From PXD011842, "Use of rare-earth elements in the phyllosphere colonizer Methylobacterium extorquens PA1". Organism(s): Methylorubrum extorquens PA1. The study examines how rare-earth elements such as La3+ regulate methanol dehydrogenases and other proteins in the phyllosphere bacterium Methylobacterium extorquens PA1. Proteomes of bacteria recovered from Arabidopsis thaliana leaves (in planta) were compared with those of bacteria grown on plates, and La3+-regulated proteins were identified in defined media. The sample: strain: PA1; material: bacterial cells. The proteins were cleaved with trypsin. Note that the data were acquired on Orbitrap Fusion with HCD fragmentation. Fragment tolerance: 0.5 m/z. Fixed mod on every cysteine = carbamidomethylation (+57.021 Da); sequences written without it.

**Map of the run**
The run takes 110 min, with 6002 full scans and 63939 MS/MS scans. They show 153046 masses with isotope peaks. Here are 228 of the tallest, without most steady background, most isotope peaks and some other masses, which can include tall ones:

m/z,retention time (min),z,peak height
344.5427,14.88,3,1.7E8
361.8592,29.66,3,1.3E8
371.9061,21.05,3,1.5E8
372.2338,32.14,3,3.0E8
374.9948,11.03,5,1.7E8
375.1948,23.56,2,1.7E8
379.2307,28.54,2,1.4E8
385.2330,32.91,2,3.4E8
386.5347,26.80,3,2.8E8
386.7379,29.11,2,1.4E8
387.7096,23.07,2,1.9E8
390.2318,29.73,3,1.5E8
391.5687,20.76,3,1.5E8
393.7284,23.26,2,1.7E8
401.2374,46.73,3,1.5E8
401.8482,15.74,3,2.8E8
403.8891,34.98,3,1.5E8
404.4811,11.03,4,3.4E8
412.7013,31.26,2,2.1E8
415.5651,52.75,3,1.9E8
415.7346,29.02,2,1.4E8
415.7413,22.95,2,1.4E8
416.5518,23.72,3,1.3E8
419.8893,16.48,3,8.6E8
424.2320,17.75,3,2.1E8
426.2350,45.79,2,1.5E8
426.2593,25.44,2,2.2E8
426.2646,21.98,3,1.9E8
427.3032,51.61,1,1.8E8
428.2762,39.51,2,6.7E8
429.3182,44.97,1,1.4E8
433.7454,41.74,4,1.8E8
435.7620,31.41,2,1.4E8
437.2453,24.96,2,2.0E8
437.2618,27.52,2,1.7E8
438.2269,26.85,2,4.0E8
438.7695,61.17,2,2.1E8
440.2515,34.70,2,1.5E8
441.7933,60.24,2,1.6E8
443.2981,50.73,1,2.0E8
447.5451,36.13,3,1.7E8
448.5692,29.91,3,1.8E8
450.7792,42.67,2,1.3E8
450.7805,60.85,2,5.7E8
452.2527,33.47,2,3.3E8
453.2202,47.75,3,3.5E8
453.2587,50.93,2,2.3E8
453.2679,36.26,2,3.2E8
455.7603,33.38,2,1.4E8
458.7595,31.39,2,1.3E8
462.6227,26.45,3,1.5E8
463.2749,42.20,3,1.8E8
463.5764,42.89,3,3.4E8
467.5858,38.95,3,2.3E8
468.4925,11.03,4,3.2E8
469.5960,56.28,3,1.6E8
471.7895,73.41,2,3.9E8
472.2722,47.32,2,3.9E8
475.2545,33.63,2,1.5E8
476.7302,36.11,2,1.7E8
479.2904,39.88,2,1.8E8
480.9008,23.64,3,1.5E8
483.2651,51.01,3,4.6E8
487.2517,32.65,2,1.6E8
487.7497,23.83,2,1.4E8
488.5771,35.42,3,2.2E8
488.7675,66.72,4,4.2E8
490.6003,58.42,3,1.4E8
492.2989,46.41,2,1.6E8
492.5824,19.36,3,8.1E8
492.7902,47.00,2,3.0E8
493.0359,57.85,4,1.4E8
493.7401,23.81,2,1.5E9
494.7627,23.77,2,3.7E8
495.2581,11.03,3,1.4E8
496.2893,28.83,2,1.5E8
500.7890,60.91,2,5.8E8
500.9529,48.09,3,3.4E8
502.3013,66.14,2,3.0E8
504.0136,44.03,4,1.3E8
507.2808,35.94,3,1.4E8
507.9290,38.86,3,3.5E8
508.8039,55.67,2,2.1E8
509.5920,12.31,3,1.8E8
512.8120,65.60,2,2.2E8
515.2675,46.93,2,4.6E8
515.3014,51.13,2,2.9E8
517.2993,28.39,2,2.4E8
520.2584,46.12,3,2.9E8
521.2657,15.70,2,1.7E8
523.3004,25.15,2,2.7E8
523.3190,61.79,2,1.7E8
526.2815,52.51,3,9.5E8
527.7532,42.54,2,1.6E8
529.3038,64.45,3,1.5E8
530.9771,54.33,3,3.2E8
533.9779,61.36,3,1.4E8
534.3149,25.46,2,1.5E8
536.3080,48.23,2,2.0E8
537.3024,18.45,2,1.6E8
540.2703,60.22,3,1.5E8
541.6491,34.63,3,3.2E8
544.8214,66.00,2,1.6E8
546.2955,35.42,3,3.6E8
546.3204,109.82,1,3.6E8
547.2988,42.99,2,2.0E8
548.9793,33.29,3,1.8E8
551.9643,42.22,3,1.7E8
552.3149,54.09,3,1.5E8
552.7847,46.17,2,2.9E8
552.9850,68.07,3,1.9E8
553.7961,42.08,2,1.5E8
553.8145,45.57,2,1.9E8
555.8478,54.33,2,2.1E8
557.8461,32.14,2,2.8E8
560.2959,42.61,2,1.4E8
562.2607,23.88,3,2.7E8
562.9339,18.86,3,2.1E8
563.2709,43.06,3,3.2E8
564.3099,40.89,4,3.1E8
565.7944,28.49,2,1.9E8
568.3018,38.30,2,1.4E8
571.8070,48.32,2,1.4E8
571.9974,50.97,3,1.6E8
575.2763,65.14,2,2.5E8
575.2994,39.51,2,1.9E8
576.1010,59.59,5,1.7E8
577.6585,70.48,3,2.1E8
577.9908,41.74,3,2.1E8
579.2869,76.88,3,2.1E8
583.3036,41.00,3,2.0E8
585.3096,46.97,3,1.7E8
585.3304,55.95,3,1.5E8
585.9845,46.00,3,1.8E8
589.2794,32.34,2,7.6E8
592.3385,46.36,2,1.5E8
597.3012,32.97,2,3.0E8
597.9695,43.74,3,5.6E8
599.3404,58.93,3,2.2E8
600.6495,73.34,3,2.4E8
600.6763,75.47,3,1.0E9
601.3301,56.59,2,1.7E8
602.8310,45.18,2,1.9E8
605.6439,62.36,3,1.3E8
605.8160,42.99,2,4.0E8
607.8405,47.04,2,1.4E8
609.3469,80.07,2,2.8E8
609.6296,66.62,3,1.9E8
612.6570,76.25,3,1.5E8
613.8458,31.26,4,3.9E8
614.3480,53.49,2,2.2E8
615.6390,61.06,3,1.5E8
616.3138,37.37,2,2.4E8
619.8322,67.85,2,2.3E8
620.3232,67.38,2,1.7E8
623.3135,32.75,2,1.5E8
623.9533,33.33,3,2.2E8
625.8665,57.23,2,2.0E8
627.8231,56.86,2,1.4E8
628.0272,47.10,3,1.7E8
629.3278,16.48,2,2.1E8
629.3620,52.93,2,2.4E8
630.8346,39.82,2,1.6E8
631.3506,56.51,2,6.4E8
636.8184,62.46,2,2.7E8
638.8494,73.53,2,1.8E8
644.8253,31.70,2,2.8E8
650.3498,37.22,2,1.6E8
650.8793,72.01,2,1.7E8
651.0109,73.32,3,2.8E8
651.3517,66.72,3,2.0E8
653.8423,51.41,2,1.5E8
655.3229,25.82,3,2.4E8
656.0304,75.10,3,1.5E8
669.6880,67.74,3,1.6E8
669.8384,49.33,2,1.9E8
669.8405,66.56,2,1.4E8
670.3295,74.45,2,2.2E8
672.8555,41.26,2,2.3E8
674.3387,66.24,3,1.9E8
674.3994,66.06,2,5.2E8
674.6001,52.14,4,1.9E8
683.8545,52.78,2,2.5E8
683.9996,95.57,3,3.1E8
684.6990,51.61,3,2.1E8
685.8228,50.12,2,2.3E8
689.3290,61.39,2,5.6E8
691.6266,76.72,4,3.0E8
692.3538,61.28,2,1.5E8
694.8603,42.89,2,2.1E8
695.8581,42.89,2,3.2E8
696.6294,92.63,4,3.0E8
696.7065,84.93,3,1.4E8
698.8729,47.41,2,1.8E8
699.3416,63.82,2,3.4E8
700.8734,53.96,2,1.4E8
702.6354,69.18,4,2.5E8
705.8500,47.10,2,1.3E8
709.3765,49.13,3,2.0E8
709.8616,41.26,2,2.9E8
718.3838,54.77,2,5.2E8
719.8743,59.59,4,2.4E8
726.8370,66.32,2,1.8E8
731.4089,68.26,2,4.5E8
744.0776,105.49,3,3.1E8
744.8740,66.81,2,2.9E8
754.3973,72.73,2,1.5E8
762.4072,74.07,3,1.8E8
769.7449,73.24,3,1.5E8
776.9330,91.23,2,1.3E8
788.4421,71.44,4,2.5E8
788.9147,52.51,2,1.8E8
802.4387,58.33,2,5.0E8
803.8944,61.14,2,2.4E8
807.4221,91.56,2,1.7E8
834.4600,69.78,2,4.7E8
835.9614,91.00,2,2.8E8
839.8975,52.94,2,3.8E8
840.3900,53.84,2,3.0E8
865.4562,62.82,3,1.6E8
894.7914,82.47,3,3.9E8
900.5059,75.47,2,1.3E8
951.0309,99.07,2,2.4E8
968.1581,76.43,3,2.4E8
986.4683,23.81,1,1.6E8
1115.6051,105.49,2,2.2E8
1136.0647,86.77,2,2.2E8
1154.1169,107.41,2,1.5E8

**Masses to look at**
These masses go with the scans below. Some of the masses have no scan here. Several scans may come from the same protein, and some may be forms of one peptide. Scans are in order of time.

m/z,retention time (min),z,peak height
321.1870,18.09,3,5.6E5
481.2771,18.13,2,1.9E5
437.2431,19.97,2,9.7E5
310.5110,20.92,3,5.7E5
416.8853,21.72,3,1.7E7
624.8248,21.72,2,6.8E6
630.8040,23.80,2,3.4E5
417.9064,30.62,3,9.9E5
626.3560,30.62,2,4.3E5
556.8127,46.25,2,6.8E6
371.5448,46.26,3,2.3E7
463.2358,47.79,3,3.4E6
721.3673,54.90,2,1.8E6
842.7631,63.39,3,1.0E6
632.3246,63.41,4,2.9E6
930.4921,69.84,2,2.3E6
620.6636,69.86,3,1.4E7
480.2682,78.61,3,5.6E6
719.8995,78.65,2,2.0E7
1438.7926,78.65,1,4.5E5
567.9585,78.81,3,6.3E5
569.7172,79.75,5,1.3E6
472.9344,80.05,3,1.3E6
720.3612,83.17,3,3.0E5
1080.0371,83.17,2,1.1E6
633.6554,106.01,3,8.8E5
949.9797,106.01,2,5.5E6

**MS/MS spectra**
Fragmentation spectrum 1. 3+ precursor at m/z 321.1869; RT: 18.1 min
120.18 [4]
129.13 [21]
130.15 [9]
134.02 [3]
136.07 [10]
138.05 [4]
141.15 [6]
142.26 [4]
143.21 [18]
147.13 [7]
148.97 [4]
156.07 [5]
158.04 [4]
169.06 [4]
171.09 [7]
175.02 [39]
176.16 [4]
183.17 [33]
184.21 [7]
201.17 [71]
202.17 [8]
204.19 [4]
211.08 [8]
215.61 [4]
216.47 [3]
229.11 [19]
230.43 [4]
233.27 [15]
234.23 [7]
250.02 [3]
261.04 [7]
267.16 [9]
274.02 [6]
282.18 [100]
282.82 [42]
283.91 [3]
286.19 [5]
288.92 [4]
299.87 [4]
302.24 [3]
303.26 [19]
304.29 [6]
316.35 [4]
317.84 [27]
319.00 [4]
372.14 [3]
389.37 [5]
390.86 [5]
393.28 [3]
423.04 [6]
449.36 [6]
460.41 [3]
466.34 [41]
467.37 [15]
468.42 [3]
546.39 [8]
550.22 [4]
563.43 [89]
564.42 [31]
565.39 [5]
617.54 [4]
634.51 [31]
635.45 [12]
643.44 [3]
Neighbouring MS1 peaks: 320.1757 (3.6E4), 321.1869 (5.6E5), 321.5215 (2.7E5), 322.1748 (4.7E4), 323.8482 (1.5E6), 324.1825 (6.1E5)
Explained peaks: y1 +R (175.02), y2 +K (303.26), y3 +Y (466.34), y4 +P (563.43), y4++ (282.18), y5 +A (634.51), y5++ (317.84), b2 +VE (229.11), a2 (201.17), Imm-Y (136.07), y3 13C (467.37), y4 13C (564.42), y5 13C (635.45)
Call: VEVAPYKR, 99%
Source protein: Cysteine--tRNA ligase (cysS, A0AAX3WHI1, Methylorubrum extorquens)

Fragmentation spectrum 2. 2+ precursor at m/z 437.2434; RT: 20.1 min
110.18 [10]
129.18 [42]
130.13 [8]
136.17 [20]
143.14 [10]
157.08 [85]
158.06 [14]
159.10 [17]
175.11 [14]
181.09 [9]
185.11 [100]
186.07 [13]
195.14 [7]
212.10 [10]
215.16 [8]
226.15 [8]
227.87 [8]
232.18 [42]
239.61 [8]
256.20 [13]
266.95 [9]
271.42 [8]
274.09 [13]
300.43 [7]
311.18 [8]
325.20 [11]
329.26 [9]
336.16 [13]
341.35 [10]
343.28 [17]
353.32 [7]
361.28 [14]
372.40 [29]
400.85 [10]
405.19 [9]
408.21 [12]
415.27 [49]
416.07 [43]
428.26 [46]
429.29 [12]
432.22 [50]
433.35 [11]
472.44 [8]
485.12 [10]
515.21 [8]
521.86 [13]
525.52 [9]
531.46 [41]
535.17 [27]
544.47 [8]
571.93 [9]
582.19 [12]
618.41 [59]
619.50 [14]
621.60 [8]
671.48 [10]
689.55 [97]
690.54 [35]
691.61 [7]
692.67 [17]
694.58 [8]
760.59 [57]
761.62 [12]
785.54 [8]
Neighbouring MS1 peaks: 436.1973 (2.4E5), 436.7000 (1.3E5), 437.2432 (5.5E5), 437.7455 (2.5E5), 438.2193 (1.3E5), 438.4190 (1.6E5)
Explained peaks: y1 +R (175.11), y2 +G (232.18), y3 +E (361.28), y4 +A (432.22), y5 +V (531.46), y6 +S (618.41), y7 +A (689.55), y8 +A (760.59), b2 +IA (185.11), b3 +A (256.20), b4 +S (343.28), y2-NH3 (215.16), b4-H2O (325.20), a2 or y1-H2O (157.08), y7-H2O or a8 (671.48), prec-H2O++ (428.26), y4 13C (433.35), y6 13C (619.50), y7 13C (690.54), y8 13C (761.62)
Call: IAASVAEGR, 99%
Source protein: Isoprenyl transferase (KEC54_11885, A0AAX3WKQ2, Methylorubrum extorquens)

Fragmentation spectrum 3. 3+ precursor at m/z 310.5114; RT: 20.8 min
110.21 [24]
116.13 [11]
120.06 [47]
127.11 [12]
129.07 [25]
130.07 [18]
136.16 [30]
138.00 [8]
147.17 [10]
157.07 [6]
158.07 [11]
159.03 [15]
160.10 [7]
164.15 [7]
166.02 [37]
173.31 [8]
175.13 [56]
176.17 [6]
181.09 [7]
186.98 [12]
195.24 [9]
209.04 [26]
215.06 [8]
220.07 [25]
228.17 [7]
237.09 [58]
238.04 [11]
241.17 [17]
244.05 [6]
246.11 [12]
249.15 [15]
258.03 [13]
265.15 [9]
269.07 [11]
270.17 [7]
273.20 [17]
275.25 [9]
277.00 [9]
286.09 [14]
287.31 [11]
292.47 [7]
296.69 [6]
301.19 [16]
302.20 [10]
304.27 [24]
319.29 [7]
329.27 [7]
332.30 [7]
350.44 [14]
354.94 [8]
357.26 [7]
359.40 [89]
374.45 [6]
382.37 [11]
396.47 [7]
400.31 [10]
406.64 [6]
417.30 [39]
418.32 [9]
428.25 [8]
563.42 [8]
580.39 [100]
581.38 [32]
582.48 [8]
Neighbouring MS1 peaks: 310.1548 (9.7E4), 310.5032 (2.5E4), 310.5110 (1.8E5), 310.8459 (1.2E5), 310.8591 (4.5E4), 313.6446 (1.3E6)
Explained peaks: y1 +R (175.13), y2 +E (304.27), y3 +I (417.30), y4 +Y (580.39), y5++ +H (359.40), b2-H2O (195.24), b3-H2O (332.30), b3 or y5-H2O++ (350.44), Imm-H (110.21), Imm-Y (136.16), y3 13C (418.32), y4 13C (581.38)
Call: LVHYIER, 99%
Source protein: HAD-IA family hydrolase (KEC54_04960, A0AAX3WHA3, Methylorubrum extorquens)

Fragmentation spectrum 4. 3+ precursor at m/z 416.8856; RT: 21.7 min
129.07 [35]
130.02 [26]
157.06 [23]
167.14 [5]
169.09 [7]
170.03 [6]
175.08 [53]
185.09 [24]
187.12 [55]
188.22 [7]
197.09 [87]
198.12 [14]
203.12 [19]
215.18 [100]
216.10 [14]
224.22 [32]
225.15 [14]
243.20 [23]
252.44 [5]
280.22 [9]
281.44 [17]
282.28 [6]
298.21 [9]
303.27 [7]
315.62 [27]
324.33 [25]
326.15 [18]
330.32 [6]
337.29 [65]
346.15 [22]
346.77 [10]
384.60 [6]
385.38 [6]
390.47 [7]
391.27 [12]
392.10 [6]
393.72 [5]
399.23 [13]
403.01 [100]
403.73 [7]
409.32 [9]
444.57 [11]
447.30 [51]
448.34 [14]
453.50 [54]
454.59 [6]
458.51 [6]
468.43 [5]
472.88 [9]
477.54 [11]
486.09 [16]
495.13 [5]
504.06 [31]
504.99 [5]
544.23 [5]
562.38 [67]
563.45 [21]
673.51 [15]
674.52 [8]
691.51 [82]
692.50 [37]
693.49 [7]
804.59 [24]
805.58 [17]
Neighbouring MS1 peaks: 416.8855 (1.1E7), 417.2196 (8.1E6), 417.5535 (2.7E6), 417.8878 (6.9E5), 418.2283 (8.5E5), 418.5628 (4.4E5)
Explained peaks: y1 +R (175.08), y2 +K (303.27), y3 +S (390.47), y4 +G (447.30), y4++ (224.22), y5 +D (562.38), y6 +E (691.51), y6++ (346.15), y7 +L (804.59), y7++ (403.01), y8++ +T (453.50), y9++ +T (504.06), b2 +EI (243.20), b3-H2O (326.15), a2 (215.18), y4 13C (448.34), y5 13C (563.45), y6 13C (692.50)
Call: EITTLEDGSKR, 99%
Source protein: 3-isopropylmalate dehydrogenase (leuB, A0AAX3WA53, Methylorubrum extorquens)

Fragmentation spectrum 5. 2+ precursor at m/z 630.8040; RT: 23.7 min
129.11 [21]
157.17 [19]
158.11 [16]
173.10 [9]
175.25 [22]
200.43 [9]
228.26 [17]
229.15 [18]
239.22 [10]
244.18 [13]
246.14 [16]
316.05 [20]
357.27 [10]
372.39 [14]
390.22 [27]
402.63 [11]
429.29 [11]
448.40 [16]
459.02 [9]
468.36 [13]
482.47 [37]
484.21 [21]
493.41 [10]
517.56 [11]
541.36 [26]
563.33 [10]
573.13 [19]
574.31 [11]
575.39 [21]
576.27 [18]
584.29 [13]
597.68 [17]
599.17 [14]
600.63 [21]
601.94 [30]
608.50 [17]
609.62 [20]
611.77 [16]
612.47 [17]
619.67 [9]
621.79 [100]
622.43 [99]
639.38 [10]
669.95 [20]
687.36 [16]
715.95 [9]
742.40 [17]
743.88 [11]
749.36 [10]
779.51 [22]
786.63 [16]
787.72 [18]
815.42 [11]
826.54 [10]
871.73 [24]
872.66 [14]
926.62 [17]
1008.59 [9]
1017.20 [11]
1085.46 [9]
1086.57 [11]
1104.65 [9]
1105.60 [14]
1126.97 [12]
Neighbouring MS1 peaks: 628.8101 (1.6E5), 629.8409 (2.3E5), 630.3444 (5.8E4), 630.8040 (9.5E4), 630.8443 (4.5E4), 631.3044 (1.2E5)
Explained peaks: y1 +R (175.25), y7 (779.51), y10 +PLD (1104.65), b4 (482.47), b6 +EM (742.40), b10 (1086.57), y2-H2O (228.26), y4-H2O (372.39), y4 or y7++ (390.22), prec-H2O++ (621.79)
Call: RPLDEMESGAR, 99%
Source protein: Cysteine--tRNA ligase (cysS, A0AAX3WHI1, Methylorubrum extorquens)

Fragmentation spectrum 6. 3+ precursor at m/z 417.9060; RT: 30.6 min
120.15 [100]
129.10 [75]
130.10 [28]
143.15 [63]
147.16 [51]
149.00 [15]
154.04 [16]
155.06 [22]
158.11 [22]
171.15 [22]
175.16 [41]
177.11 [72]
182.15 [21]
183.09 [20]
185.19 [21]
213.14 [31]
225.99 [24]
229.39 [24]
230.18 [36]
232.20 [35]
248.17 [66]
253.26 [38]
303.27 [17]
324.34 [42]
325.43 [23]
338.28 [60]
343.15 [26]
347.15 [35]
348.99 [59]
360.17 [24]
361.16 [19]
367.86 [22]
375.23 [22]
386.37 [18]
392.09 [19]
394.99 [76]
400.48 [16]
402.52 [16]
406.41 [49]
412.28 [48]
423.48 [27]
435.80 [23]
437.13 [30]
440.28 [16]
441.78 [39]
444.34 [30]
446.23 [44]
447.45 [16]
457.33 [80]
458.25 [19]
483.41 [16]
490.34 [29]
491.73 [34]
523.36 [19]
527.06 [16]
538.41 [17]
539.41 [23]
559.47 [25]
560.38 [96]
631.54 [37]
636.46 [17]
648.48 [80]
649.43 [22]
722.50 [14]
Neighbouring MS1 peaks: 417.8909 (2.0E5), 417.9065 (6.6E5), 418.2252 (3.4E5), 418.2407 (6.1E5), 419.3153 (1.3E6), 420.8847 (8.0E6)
Explained peaks: y1 +K (147.16), y2 +T (248.17), y4 +VV (446.23), y5 +L (559.47), y6++ +H (348.99), y7++ +D (406.41), y8++ +A (441.78), y9++ +V (491.73), y10++ +A (527.06), y1-H2O (129.10), b2-H2O (182.15), y3 or b7++ (347.15), prec-H2O+++ (412.28)
Call: QAAVADHLVVTK, 99%
Source protein: Putative GTPase, putative cobalamin biosynthesis protein (CobW homolog) (TK0001_4911, A0A2N9AVY5, Methylorubrum extorquens)

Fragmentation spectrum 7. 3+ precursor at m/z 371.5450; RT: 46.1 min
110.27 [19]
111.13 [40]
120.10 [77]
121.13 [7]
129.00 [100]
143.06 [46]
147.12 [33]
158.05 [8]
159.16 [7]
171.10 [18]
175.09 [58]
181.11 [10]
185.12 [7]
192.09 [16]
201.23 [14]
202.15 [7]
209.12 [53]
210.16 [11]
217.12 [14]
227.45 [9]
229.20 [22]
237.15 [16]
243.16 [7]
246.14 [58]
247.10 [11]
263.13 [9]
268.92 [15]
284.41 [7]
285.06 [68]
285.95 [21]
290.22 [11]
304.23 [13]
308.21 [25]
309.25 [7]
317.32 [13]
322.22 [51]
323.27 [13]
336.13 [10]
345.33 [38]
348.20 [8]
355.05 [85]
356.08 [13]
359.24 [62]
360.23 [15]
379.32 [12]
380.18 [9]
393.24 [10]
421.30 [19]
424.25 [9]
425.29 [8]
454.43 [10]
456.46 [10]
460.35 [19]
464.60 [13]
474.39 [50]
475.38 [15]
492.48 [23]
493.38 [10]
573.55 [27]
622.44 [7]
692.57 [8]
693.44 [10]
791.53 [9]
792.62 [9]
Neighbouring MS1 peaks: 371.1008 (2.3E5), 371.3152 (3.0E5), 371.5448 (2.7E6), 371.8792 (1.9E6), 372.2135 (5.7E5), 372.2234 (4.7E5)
Explained peaks: y1 +R (175.09), y2 +A (246.14), y3 +L (359.24), y4 +D (474.39), y7 +VAF (791.53), b2 +IA (185.12), b3 +H (322.22), b4 +V (421.30), y1-NH3 (158.05), y2-NH3 (229.20), b3-H2O (304.23), Imm-F (120.10), y3 13C (360.23), y4 13C (475.38)
Call: IAHVAFDLAR, 99%
Source protein: 3-isopropylmalate dehydrogenase (leuB, A0AAX3WA53, Methylorubrum extorquens)

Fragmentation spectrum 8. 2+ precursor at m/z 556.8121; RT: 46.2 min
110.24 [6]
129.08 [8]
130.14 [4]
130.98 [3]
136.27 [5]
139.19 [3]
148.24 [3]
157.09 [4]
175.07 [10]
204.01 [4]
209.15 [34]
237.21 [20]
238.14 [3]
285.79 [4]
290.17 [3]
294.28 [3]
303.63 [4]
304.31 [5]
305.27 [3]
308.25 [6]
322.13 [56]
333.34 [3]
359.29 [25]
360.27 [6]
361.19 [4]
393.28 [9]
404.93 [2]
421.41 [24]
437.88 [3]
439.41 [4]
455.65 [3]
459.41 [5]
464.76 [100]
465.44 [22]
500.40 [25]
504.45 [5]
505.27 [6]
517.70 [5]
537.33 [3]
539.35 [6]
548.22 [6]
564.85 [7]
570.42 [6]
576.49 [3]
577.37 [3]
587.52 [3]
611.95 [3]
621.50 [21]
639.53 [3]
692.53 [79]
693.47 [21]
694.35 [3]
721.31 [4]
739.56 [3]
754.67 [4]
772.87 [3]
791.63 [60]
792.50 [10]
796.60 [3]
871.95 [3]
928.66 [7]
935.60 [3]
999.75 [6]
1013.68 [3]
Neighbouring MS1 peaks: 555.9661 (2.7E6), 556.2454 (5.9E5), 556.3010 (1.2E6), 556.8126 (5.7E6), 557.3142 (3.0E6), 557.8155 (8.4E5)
Same neutral mass as scan 7, in a different charge state and at about the same time. The peaks in common include that scan's b3, b4, y1, y3 and y7.
Explained peaks: y1 +R (175.07), y3 +LA (359.29), y5 +FD (621.50), y6 +A (692.53), y7 +V (791.63), y8 +H (928.66), y8++ (464.76), y9 +A (999.75), y9++ (500.40), b3 +IAH (322.13), b4 +V (421.41), b6 +AF (639.53), b7 +D (754.67), b3-H2O (304.31), a3 (294.28), a4 (393.28), Imm-H (110.24), y3 13C (360.27), y6 13C (693.47), y7 13C (792.50)
Call: IAHVAFDLAR, 99%
Source protein: 3-isopropylmalate dehydrogenase (leuB, A0AAX3WA53, Methylorubrum extorquens)

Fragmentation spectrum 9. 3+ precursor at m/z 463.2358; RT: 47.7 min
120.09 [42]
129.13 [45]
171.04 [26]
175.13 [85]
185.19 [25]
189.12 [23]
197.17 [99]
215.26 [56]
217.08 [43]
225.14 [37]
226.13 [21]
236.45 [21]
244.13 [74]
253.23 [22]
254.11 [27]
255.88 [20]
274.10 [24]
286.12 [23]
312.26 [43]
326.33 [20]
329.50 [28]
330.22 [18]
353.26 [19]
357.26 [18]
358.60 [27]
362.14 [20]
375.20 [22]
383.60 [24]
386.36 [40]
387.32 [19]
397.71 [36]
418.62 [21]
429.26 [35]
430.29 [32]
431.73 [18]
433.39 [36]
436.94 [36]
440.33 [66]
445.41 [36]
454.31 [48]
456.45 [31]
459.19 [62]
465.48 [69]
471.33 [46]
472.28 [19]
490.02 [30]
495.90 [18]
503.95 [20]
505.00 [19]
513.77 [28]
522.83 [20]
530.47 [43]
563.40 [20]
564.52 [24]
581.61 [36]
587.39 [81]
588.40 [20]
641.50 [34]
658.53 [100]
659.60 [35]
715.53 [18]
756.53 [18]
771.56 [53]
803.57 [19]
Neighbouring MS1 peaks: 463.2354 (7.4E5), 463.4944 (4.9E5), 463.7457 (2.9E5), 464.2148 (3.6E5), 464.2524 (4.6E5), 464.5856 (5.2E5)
Explained peaks: y1 +R (175.13), y2 +H (312.26), y4 +QF (587.39), y5 +A (658.53), y6 +L (771.56), y6++ (386.36), y7++ +T (436.94), y9++ +DG (522.83), b3-H2O (326.33), a2 (215.26), y3 or b4 (459.19), y8++ or b9++ (465.48), Imm-F (120.09), y4 13C (588.40), y5 13C (659.60)
Call: ELTDGTLAQFHR, 99%
Source protein: Cysteine--tRNA ligase (cysS, A0AAX3WHI1, Methylorubrum extorquens)

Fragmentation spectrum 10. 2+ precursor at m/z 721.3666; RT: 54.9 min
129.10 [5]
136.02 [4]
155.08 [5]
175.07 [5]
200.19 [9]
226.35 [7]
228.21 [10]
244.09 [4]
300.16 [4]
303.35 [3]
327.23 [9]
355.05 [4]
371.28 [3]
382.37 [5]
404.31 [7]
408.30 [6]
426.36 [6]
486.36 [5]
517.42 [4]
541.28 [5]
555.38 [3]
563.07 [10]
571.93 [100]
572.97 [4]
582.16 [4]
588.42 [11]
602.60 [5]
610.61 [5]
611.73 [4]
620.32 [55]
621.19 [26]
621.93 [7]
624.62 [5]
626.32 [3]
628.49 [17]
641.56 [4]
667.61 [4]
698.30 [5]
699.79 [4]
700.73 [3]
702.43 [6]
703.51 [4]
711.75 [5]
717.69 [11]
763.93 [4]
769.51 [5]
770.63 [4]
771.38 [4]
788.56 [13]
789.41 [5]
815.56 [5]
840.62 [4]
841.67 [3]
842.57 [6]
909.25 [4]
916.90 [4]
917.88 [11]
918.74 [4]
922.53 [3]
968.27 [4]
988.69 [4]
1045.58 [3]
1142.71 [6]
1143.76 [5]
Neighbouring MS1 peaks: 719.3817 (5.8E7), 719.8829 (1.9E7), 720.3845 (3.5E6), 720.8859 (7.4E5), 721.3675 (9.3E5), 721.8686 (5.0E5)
Explained peaks: y2 +QR (303.35), y3 +T (404.31), y4 +L (517.42), y5 +A (588.42), y6 +E (717.69), y7 +A (788.56), y9 +AE (988.69), y10 +G (1045.58), y11 +P (1142.71), y11++ (571.93), y12++ +L (628.49), y11-H2O++ (563.07), a5 (426.36), y7 13C (789.41), y11 13C (1143.76)
Call: ADLPGAEAEALTQR, 99%
Source protein: Putative GTPase, putative cobalamin biosynthesis protein (CobW homolog) (TK0001_4911, A0A2N9AVY5, Methylorubrum extorquens)

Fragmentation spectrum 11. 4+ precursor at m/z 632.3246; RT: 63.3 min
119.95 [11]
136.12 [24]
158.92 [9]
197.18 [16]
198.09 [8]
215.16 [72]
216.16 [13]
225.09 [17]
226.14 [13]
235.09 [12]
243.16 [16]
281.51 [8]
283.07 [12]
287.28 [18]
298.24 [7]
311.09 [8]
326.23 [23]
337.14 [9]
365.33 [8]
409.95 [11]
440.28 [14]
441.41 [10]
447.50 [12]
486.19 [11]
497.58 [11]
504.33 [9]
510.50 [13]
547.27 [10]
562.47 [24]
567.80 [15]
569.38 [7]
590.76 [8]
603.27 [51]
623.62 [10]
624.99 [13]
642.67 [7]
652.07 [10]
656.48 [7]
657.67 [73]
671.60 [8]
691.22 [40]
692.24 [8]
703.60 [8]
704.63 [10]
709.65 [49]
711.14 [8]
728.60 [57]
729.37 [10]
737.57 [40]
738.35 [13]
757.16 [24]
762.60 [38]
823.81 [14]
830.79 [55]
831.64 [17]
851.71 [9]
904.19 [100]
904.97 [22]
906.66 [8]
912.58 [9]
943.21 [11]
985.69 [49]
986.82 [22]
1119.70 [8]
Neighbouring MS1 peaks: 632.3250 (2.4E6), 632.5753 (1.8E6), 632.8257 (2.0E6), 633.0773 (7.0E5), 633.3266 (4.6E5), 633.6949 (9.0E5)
Relative to scan 4, the neutral mass is about 1277.63 Da heavier. Shared peaks include scan 4's b2, y5 and y6.
Explained peaks: y5 (562.47), y6 +E (691.22), y10 (1119.70), y11++ +E (624.99), y13++ +PK (737.57), y15++ +GE (830.79), y16++ +F (904.19), y16+++ (603.27), y17++ +Y (985.69), y17+++ (657.67), y19+++ +GV (709.65), b2 +EL (243.16), b13++ (704.63), b2-H2O (225.09), b3-H2O (326.23), a2 (215.16), y20+++ or y13-H2O++ (728.60), Imm-F (119.95), Imm-Y (136.12), y6 13C (692.24)
Call: ELTGGVYFGEPKEITTLEDGSKR, 99%
Source protein: 3-isopropylmalate dehydrogenase (leuB, A0AAX3WA53, Methylorubrum extorquens)

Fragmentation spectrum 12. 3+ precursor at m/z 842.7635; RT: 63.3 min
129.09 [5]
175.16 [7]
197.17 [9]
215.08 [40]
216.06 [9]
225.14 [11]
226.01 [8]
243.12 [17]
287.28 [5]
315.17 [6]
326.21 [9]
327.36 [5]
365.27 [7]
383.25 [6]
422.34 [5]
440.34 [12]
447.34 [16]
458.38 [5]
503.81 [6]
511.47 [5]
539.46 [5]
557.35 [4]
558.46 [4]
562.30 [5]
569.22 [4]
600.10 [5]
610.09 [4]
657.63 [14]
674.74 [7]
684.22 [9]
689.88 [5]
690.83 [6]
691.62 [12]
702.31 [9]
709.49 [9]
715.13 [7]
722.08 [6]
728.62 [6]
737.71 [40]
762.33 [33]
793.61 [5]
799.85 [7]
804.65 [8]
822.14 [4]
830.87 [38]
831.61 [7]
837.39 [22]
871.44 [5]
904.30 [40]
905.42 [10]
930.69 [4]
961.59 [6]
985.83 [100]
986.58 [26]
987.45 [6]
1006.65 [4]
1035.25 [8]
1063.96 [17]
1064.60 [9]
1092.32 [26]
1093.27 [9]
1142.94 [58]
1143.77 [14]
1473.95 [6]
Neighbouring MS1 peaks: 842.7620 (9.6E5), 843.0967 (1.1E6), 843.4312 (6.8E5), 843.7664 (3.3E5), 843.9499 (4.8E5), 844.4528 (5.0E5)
Same neutral mass as scan 11, at another charge and at about the same time. The peaks in common include scan 11's y5, y6, y13++, y15++, y16++, y17++, y17+++ and y19+++.
Explained peaks: y1 +R (175.16), y4 +GSK (447.34), y5 +D (562.30), y6 +E (691.62), y9 +TTL (1006.65), y9++ (503.81), y13 (1473.95), y13++ (737.71), y15++ +GE (830.87), y16++ +F (904.30), y17++ +Y (985.83), y17+++ (657.63), y18++ +V (1035.25), y19++ +G (1063.96), y19+++ (709.49), y20++ +G (1092.32), y21++ +T (1142.94), y21+++ (762.33), y22+++ +L (799.85), b2 +EL (243.12), b5 +TGG (458.38), b6 +V (557.35), b2-H2O (225.14), b3-H2O (326.21), b4-H2O (383.25), b5-H2O (440.34), b7-H2O (702.31), a2 (215.08)
Call: ELTGGVYFGEPKEITTLEDGSKR, 99%
Source protein: 3-isopropylmalate dehydrogenase (leuB, A0AAX3WA53, Methylorubrum extorquens)

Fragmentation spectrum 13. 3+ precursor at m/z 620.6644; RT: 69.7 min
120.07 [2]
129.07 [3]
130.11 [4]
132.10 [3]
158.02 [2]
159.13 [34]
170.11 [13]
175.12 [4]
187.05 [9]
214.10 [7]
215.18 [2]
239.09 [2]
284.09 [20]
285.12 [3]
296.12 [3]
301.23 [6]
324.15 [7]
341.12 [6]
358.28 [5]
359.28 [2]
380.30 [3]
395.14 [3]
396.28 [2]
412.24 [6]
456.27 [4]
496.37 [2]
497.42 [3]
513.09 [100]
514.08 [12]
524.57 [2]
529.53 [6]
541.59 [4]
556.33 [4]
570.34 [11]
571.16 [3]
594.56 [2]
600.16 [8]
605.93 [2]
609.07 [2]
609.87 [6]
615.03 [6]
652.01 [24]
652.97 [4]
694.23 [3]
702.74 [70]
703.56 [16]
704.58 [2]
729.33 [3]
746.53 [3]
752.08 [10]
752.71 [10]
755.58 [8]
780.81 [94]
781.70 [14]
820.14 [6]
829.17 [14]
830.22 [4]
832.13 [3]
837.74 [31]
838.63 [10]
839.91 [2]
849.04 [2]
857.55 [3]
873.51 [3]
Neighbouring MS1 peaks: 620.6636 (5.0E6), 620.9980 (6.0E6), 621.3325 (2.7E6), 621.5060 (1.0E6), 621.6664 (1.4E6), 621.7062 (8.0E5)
Explained peaks: y1 +R (175.12), y7 (755.58), y8++ +R (456.27), y9++ +I (513.09), y10++ +D (570.34), y11++ +Y (652.01), y12++ +T (702.74), y13++ +V (752.08), y14++ +G (780.81), y15++ +N (837.74), b2 +WN (301.23), b3 +G (358.28), b2-NH3 (284.09), b3-NH3 (341.12), Imm-W (159.13)
Call: WNGVTYDIRPEAGLLR, 99%
Source protein: 3-isopropylmalate dehydrogenase (leuB, A0AAX3WA53, Methylorubrum extorquens)

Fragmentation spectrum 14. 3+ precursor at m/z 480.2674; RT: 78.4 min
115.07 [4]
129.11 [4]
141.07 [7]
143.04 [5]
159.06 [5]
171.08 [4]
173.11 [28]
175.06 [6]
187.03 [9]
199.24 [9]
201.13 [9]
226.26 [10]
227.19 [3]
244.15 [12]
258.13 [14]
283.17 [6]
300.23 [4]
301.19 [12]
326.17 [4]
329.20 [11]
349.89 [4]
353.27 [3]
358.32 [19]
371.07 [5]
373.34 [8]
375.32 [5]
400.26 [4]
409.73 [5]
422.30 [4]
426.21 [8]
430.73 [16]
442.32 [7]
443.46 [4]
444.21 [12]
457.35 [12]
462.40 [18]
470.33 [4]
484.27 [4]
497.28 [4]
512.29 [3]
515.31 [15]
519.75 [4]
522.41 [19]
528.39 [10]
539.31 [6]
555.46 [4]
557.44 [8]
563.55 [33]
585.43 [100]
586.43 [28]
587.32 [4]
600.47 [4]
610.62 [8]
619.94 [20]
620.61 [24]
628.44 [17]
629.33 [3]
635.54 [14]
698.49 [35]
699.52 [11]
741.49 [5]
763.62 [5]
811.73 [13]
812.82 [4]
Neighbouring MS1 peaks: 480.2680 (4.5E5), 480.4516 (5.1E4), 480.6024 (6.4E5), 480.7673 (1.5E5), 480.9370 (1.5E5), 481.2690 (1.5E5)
Explained peaks: y2 +PK (244.15), y4 +GG (358.32), y5 +V (457.35), y6 +A (528.39), y7 +G (585.43), y8 +L (698.49), y8++ (349.89), b2 +AD (187.03), b3 +A (258.13), b4 +A (329.20), b5 +D (444.21), b6 +A (515.31), b7 +I (628.44), b8 +L (741.49), y2-H2O (226.26), b5-H2O (426.21), b6-H2O (497.28), a2 (159.06), y3 or a4 (301.19), y7 13C (586.43), b7 13C (629.33), y8 13C (699.52)
Call: ADAADAILLGAVGGPK, 99%
Source protein: 3-isopropylmalate dehydrogenase (leuB, A0AAX3WA53, Methylorubrum extorquens)

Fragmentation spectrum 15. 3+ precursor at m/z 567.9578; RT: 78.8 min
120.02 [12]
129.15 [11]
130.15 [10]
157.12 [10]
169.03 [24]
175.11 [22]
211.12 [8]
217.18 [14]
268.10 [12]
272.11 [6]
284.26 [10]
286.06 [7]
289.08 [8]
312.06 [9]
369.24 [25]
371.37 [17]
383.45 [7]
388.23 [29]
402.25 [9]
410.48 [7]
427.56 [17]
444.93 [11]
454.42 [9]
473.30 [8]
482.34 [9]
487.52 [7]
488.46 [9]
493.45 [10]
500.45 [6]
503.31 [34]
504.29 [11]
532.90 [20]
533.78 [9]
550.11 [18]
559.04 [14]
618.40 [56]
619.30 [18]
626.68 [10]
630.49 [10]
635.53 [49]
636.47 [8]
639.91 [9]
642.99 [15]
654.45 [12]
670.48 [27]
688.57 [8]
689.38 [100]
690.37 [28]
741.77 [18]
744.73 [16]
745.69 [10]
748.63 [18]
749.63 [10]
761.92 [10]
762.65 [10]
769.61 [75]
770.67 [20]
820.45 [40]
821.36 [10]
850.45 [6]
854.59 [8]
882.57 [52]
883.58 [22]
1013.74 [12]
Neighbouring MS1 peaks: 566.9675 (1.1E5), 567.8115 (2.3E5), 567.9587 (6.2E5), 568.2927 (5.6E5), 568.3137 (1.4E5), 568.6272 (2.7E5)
Explained peaks: y1 +R (175.11), y2 +N (289.08), y3 +V (388.23), y4 +D (503.31), y5 +D (618.40), y6 +A (689.38), y7 +M (820.45), b4 (500.45), b6 +LG (670.48), b7 +V (769.61), b8 +L (882.57), b9 +M (1013.74), y1-H2O (157.12), y2-NH3 (272.11), b2-H2O (211.12), b4-H2O (482.34), y4 13C (504.29), y5 13C (619.30), y6 13C (690.37), b7 13C (770.67), y7 13C (821.36), b8 13C (883.58)
Call: DIRDLGVLMADDVNR, 99%
Source protein: Cysteine--tRNA ligase (cysS, A0AAX3WHI1, Methylorubrum extorquens)

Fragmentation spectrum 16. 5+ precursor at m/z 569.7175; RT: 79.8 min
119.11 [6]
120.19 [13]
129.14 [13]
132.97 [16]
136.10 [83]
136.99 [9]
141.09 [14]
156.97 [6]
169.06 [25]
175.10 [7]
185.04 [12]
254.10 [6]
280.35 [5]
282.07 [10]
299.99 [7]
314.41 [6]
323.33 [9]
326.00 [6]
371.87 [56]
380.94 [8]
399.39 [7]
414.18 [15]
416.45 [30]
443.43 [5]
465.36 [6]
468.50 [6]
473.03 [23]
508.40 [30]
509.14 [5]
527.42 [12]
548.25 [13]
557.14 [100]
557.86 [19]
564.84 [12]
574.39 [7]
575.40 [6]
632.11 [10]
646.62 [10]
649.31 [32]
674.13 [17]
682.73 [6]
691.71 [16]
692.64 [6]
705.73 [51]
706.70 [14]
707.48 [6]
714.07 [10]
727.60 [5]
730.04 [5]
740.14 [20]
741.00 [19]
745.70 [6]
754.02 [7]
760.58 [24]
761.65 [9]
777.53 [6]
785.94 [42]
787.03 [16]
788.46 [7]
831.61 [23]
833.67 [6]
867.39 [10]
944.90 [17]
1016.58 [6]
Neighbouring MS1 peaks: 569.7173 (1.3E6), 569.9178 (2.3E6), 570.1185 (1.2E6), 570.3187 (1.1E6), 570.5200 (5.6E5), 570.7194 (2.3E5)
Explained peaks: y1 +R (175.10), y3 +LK (416.45), y5 +SA (574.39), y6++ +A (323.33), y7 +D (760.58), y7++ (380.94), y8 +A (831.61), y9 +L (944.90), y9++ (473.03), y10++ +A (508.40), y11++ +P (557.14), b4 (414.18), b5 +L (527.42), b7 +FA (745.70), b10++ +NLR (564.84), b12++ +PA (649.31), b13++ +I (705.73), b15++ +CY (867.39), y3-NH3 (399.39), b7-H2O (727.60), Imm-F (120.19), Imm-Y (136.10), y7 13C (761.65)
Call: KDLGLFANLRPAICYPALADASALKR, 99%
Source protein: 3-isopropylmalate dehydrogenase (leuB, A0AAX3WA53, Methylorubrum extorquens)

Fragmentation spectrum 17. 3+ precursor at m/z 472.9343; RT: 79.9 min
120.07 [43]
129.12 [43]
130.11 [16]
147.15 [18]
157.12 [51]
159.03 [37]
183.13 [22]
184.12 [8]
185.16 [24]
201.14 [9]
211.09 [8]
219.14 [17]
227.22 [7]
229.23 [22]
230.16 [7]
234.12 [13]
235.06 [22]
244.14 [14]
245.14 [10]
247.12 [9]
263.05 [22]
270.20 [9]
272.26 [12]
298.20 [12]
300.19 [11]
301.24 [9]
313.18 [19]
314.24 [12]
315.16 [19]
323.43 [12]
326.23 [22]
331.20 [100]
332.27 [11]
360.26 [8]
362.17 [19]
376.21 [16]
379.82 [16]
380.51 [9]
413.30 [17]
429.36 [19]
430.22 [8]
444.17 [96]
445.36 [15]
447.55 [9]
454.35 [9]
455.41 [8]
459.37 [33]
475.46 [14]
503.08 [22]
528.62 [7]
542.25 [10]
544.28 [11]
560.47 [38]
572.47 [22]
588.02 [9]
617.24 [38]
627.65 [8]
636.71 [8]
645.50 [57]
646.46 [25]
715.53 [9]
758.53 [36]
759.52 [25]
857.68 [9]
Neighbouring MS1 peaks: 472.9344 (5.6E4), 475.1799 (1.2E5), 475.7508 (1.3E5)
Explained peaks: y1 +K (147.15), y2 +S (234.12), y3 +P (331.20), y4 +K (459.37), y5 +W (645.50), y5++ (323.43), y6 +L (758.53), y6++ (379.82), y7 +V (857.68), y7++ (429.36), y8++ +F (503.08), y9++ +D (560.47), y10++ +L (617.24), y11+++ +P (444.17), b2 +SP (185.16), b3 +L (298.20), b4 +D (413.30), y1-H2O (129.12), a2 (157.12), a3 (270.20), Imm-F (120.07), Imm-W (159.03), y5 13C (646.46)
Call: SPLDFVLWKPSK, 99%
Source protein: Cysteine--tRNA ligase (cysS, A0AAX3WHI1, Methylorubrum extorquens)

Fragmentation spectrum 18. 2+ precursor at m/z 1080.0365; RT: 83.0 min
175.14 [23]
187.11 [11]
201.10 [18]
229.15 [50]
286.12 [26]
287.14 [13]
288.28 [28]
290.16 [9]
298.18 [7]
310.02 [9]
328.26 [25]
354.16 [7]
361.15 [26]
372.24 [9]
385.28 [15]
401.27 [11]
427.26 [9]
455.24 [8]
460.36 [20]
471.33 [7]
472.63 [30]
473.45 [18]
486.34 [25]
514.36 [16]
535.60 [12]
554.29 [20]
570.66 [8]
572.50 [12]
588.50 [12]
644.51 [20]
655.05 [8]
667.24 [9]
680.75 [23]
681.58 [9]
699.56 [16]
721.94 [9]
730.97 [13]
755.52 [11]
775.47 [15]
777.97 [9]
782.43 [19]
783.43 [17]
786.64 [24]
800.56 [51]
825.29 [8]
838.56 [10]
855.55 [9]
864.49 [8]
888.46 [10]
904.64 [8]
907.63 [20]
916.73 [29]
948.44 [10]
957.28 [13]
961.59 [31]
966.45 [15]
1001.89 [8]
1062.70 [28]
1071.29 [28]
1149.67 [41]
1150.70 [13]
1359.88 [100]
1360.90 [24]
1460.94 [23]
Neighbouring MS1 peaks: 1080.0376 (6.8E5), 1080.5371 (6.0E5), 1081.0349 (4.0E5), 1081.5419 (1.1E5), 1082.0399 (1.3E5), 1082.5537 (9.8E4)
Explained peaks: y1 +R (175.14), y2 +L (288.28), y3 +I (401.27), y4 +A (472.63), y6 +GD (644.51), y7 +M (775.47), y8 +E (904.64), y9 +G (961.59), y10 +T (1062.70), y11 +S (1149.67), y13 +PI (1359.88), y13++ (680.75), y14 +T (1460.94), y14++ (730.97), y18++ (916.73), b2 +DI (229.15), b3 +V (328.26), b4 +G (385.28), b5 +E (514.36), b7 +GQ (699.56), b8 +T (800.56), b8-H2O (782.43), a2 (201.10), a5 (486.34), prec-H2O++ (1071.29), y11 13C (1150.70), y13 13C (1360.90)
Call: DIVGEGQTPISTGEMGDAILR, 99%
Source protein: 3-isopropylmalate dehydrogenase (leuB, A0AAX3WA53, Methylorubrum extorquens)

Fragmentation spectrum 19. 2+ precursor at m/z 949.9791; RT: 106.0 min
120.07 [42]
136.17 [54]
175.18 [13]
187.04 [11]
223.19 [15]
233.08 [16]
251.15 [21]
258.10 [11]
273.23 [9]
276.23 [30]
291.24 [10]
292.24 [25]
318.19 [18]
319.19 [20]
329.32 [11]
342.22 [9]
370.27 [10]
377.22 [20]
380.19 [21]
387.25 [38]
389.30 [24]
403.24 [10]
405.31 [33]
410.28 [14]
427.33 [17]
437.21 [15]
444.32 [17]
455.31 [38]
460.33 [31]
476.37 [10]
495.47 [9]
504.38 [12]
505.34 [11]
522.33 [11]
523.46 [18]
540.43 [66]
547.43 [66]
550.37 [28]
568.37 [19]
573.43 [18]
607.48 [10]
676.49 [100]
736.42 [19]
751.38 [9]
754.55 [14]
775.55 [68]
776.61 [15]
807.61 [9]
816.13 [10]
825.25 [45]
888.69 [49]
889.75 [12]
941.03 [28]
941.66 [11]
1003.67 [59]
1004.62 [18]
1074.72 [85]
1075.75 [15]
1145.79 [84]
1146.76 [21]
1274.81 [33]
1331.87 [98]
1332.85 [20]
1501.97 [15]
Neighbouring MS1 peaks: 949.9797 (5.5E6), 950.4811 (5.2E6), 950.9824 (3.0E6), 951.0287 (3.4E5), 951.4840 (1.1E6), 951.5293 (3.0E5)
Explained peaks: y1 +R (175.18), y2 +T (276.23), y3 +I (389.30), y4 +A (460.33), y5 +S (547.43), y6 +E (676.49), y7 +V (775.55), y8 +L (888.69), y9 +D (1003.67), y10 +A (1074.72), y11 +A (1145.79), y11++ (573.43), y12 +E (1274.81), y13 +G (1331.87), y15 +GL (1501.97), b2 +YS (251.15), b4 +FG (455.31), b5 +L (568.37), b7 +GE (754.55), b2-H2O (233.08), b3-H2O (380.19), b4-H2O (437.21), b5-H2O (550.37), b6-H2O (607.48), b7-H2O (736.42), b8-H2O (807.61), a2 (223.19), a3 (370.27), a4 (427.33), a5 (540.43), y16++ or b8 (825.25), prec-H2O++ (941.03), Imm-F (120.07), y7 13C (776.61), y8 13C (889.75), y9 13C (1004.62), y10 13C (1075.75), y11 13C (1146.76), y13 13C (1332.85)
Call: YSFGLGEAADLVESAITR, 99%
Source protein: 3-isopropylmalate dehydrogenase (leuB, A0AAX3WA53, Methylorubrum extorquens)

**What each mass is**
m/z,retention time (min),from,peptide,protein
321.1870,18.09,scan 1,VEVAPYKR,cysS
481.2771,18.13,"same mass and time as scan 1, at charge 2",VEVAPYKR,cysS
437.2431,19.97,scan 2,IAASVAEGR,Isoprenyl transferase (A0AAX3WKQ2)
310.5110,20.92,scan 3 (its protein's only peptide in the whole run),LVHYIER,HAD-IA family hydrolase (A0AAX3WHA3) (rests on one peptide)
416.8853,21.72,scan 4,EITTLEDGSKR,leuB
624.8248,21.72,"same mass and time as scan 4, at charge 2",EITTLEDGSKR,leuB
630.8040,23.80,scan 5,RPLDEMESGAR,cysS
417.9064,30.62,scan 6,QAAVADHLVVTK,"Putative GTPase, putative cobalamin biosynthesis protein (CobW homolog) (A0A2N9AVY5)"
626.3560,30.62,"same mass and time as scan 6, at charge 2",QAAVADHLVVTK,"Putative GTPase, putative cobalamin biosynthesis protein (CobW homolog) (A0A2N9AVY5)"
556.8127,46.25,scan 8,IAHVAFDLAR,leuB
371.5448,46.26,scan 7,IAHVAFDLAR,leuB
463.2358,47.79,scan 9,ELTDGTLAQFHR,cysS
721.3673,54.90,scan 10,ADLPGAEAEALTQR,"Putative GTPase, putative cobalamin biosynthesis protein (CobW homolog) (A0A2N9AVY5)"
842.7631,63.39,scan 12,ELTGGVYFGEPKEITTLEDGSKR,leuB
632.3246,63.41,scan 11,ELTGGVYFGEPKEITTLEDGSKR,leuB
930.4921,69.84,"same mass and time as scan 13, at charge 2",WNGVTYDIRPEAGLLR,leuB
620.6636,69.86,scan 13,WNGVTYDIRPEAGLLR,leuB
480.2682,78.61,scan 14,ADAADAILLGAVGGPK,leuB
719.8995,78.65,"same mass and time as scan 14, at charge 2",ADAADAILLGAVGGPK,leuB
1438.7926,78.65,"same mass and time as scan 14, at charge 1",ADAADAILLGAVGGPK,leuB
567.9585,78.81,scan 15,DIRDLGVLMADDVNR,cysS
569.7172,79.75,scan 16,KDLGLFANLRPAICYPALADASALKR,leuB
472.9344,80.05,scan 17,SPLDFVLWKPSK,cysS
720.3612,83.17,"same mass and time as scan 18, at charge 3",DIVGEGQTPISTGEMGDAILR,leuB
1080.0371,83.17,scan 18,DIVGEGQTPISTGEMGDAILR,leuB
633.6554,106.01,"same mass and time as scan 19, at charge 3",YSFGLGEAADLVESAITR,leuB
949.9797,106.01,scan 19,YSFGLGEAADLVESAITR,leuB

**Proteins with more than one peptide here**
- Scans 1, 5, 9, 15 and 17: 5 peptides of Cysteine--tRNA ligase (cysS, A0AAX3WHI1, Methylorubrum extorquens). These scans cover residues 92-118 and 173-203 of its 462 residues.
- Scans 4, 7, 8, 11, 12, 13, 14, 16, 18 and 19: 8 peptides of 3-isopropylmalate dehydrogenase (leuB, A0AAX3WA53, Methylorubrum extorquens). These scans cover residues 64-95, 98-123, 136-158, 173-182, 315-332 and 342-362 of its 369 residues.
- Scans 6 and 10: 2 peptides of Putative GTPase, putative cobalamin biosynthesis protein (CobW homolog) (TK0001_4911, A0A2N9AVY5, Methylorubrum extorquens). These scans cover residues 158-183 of its 366 residues.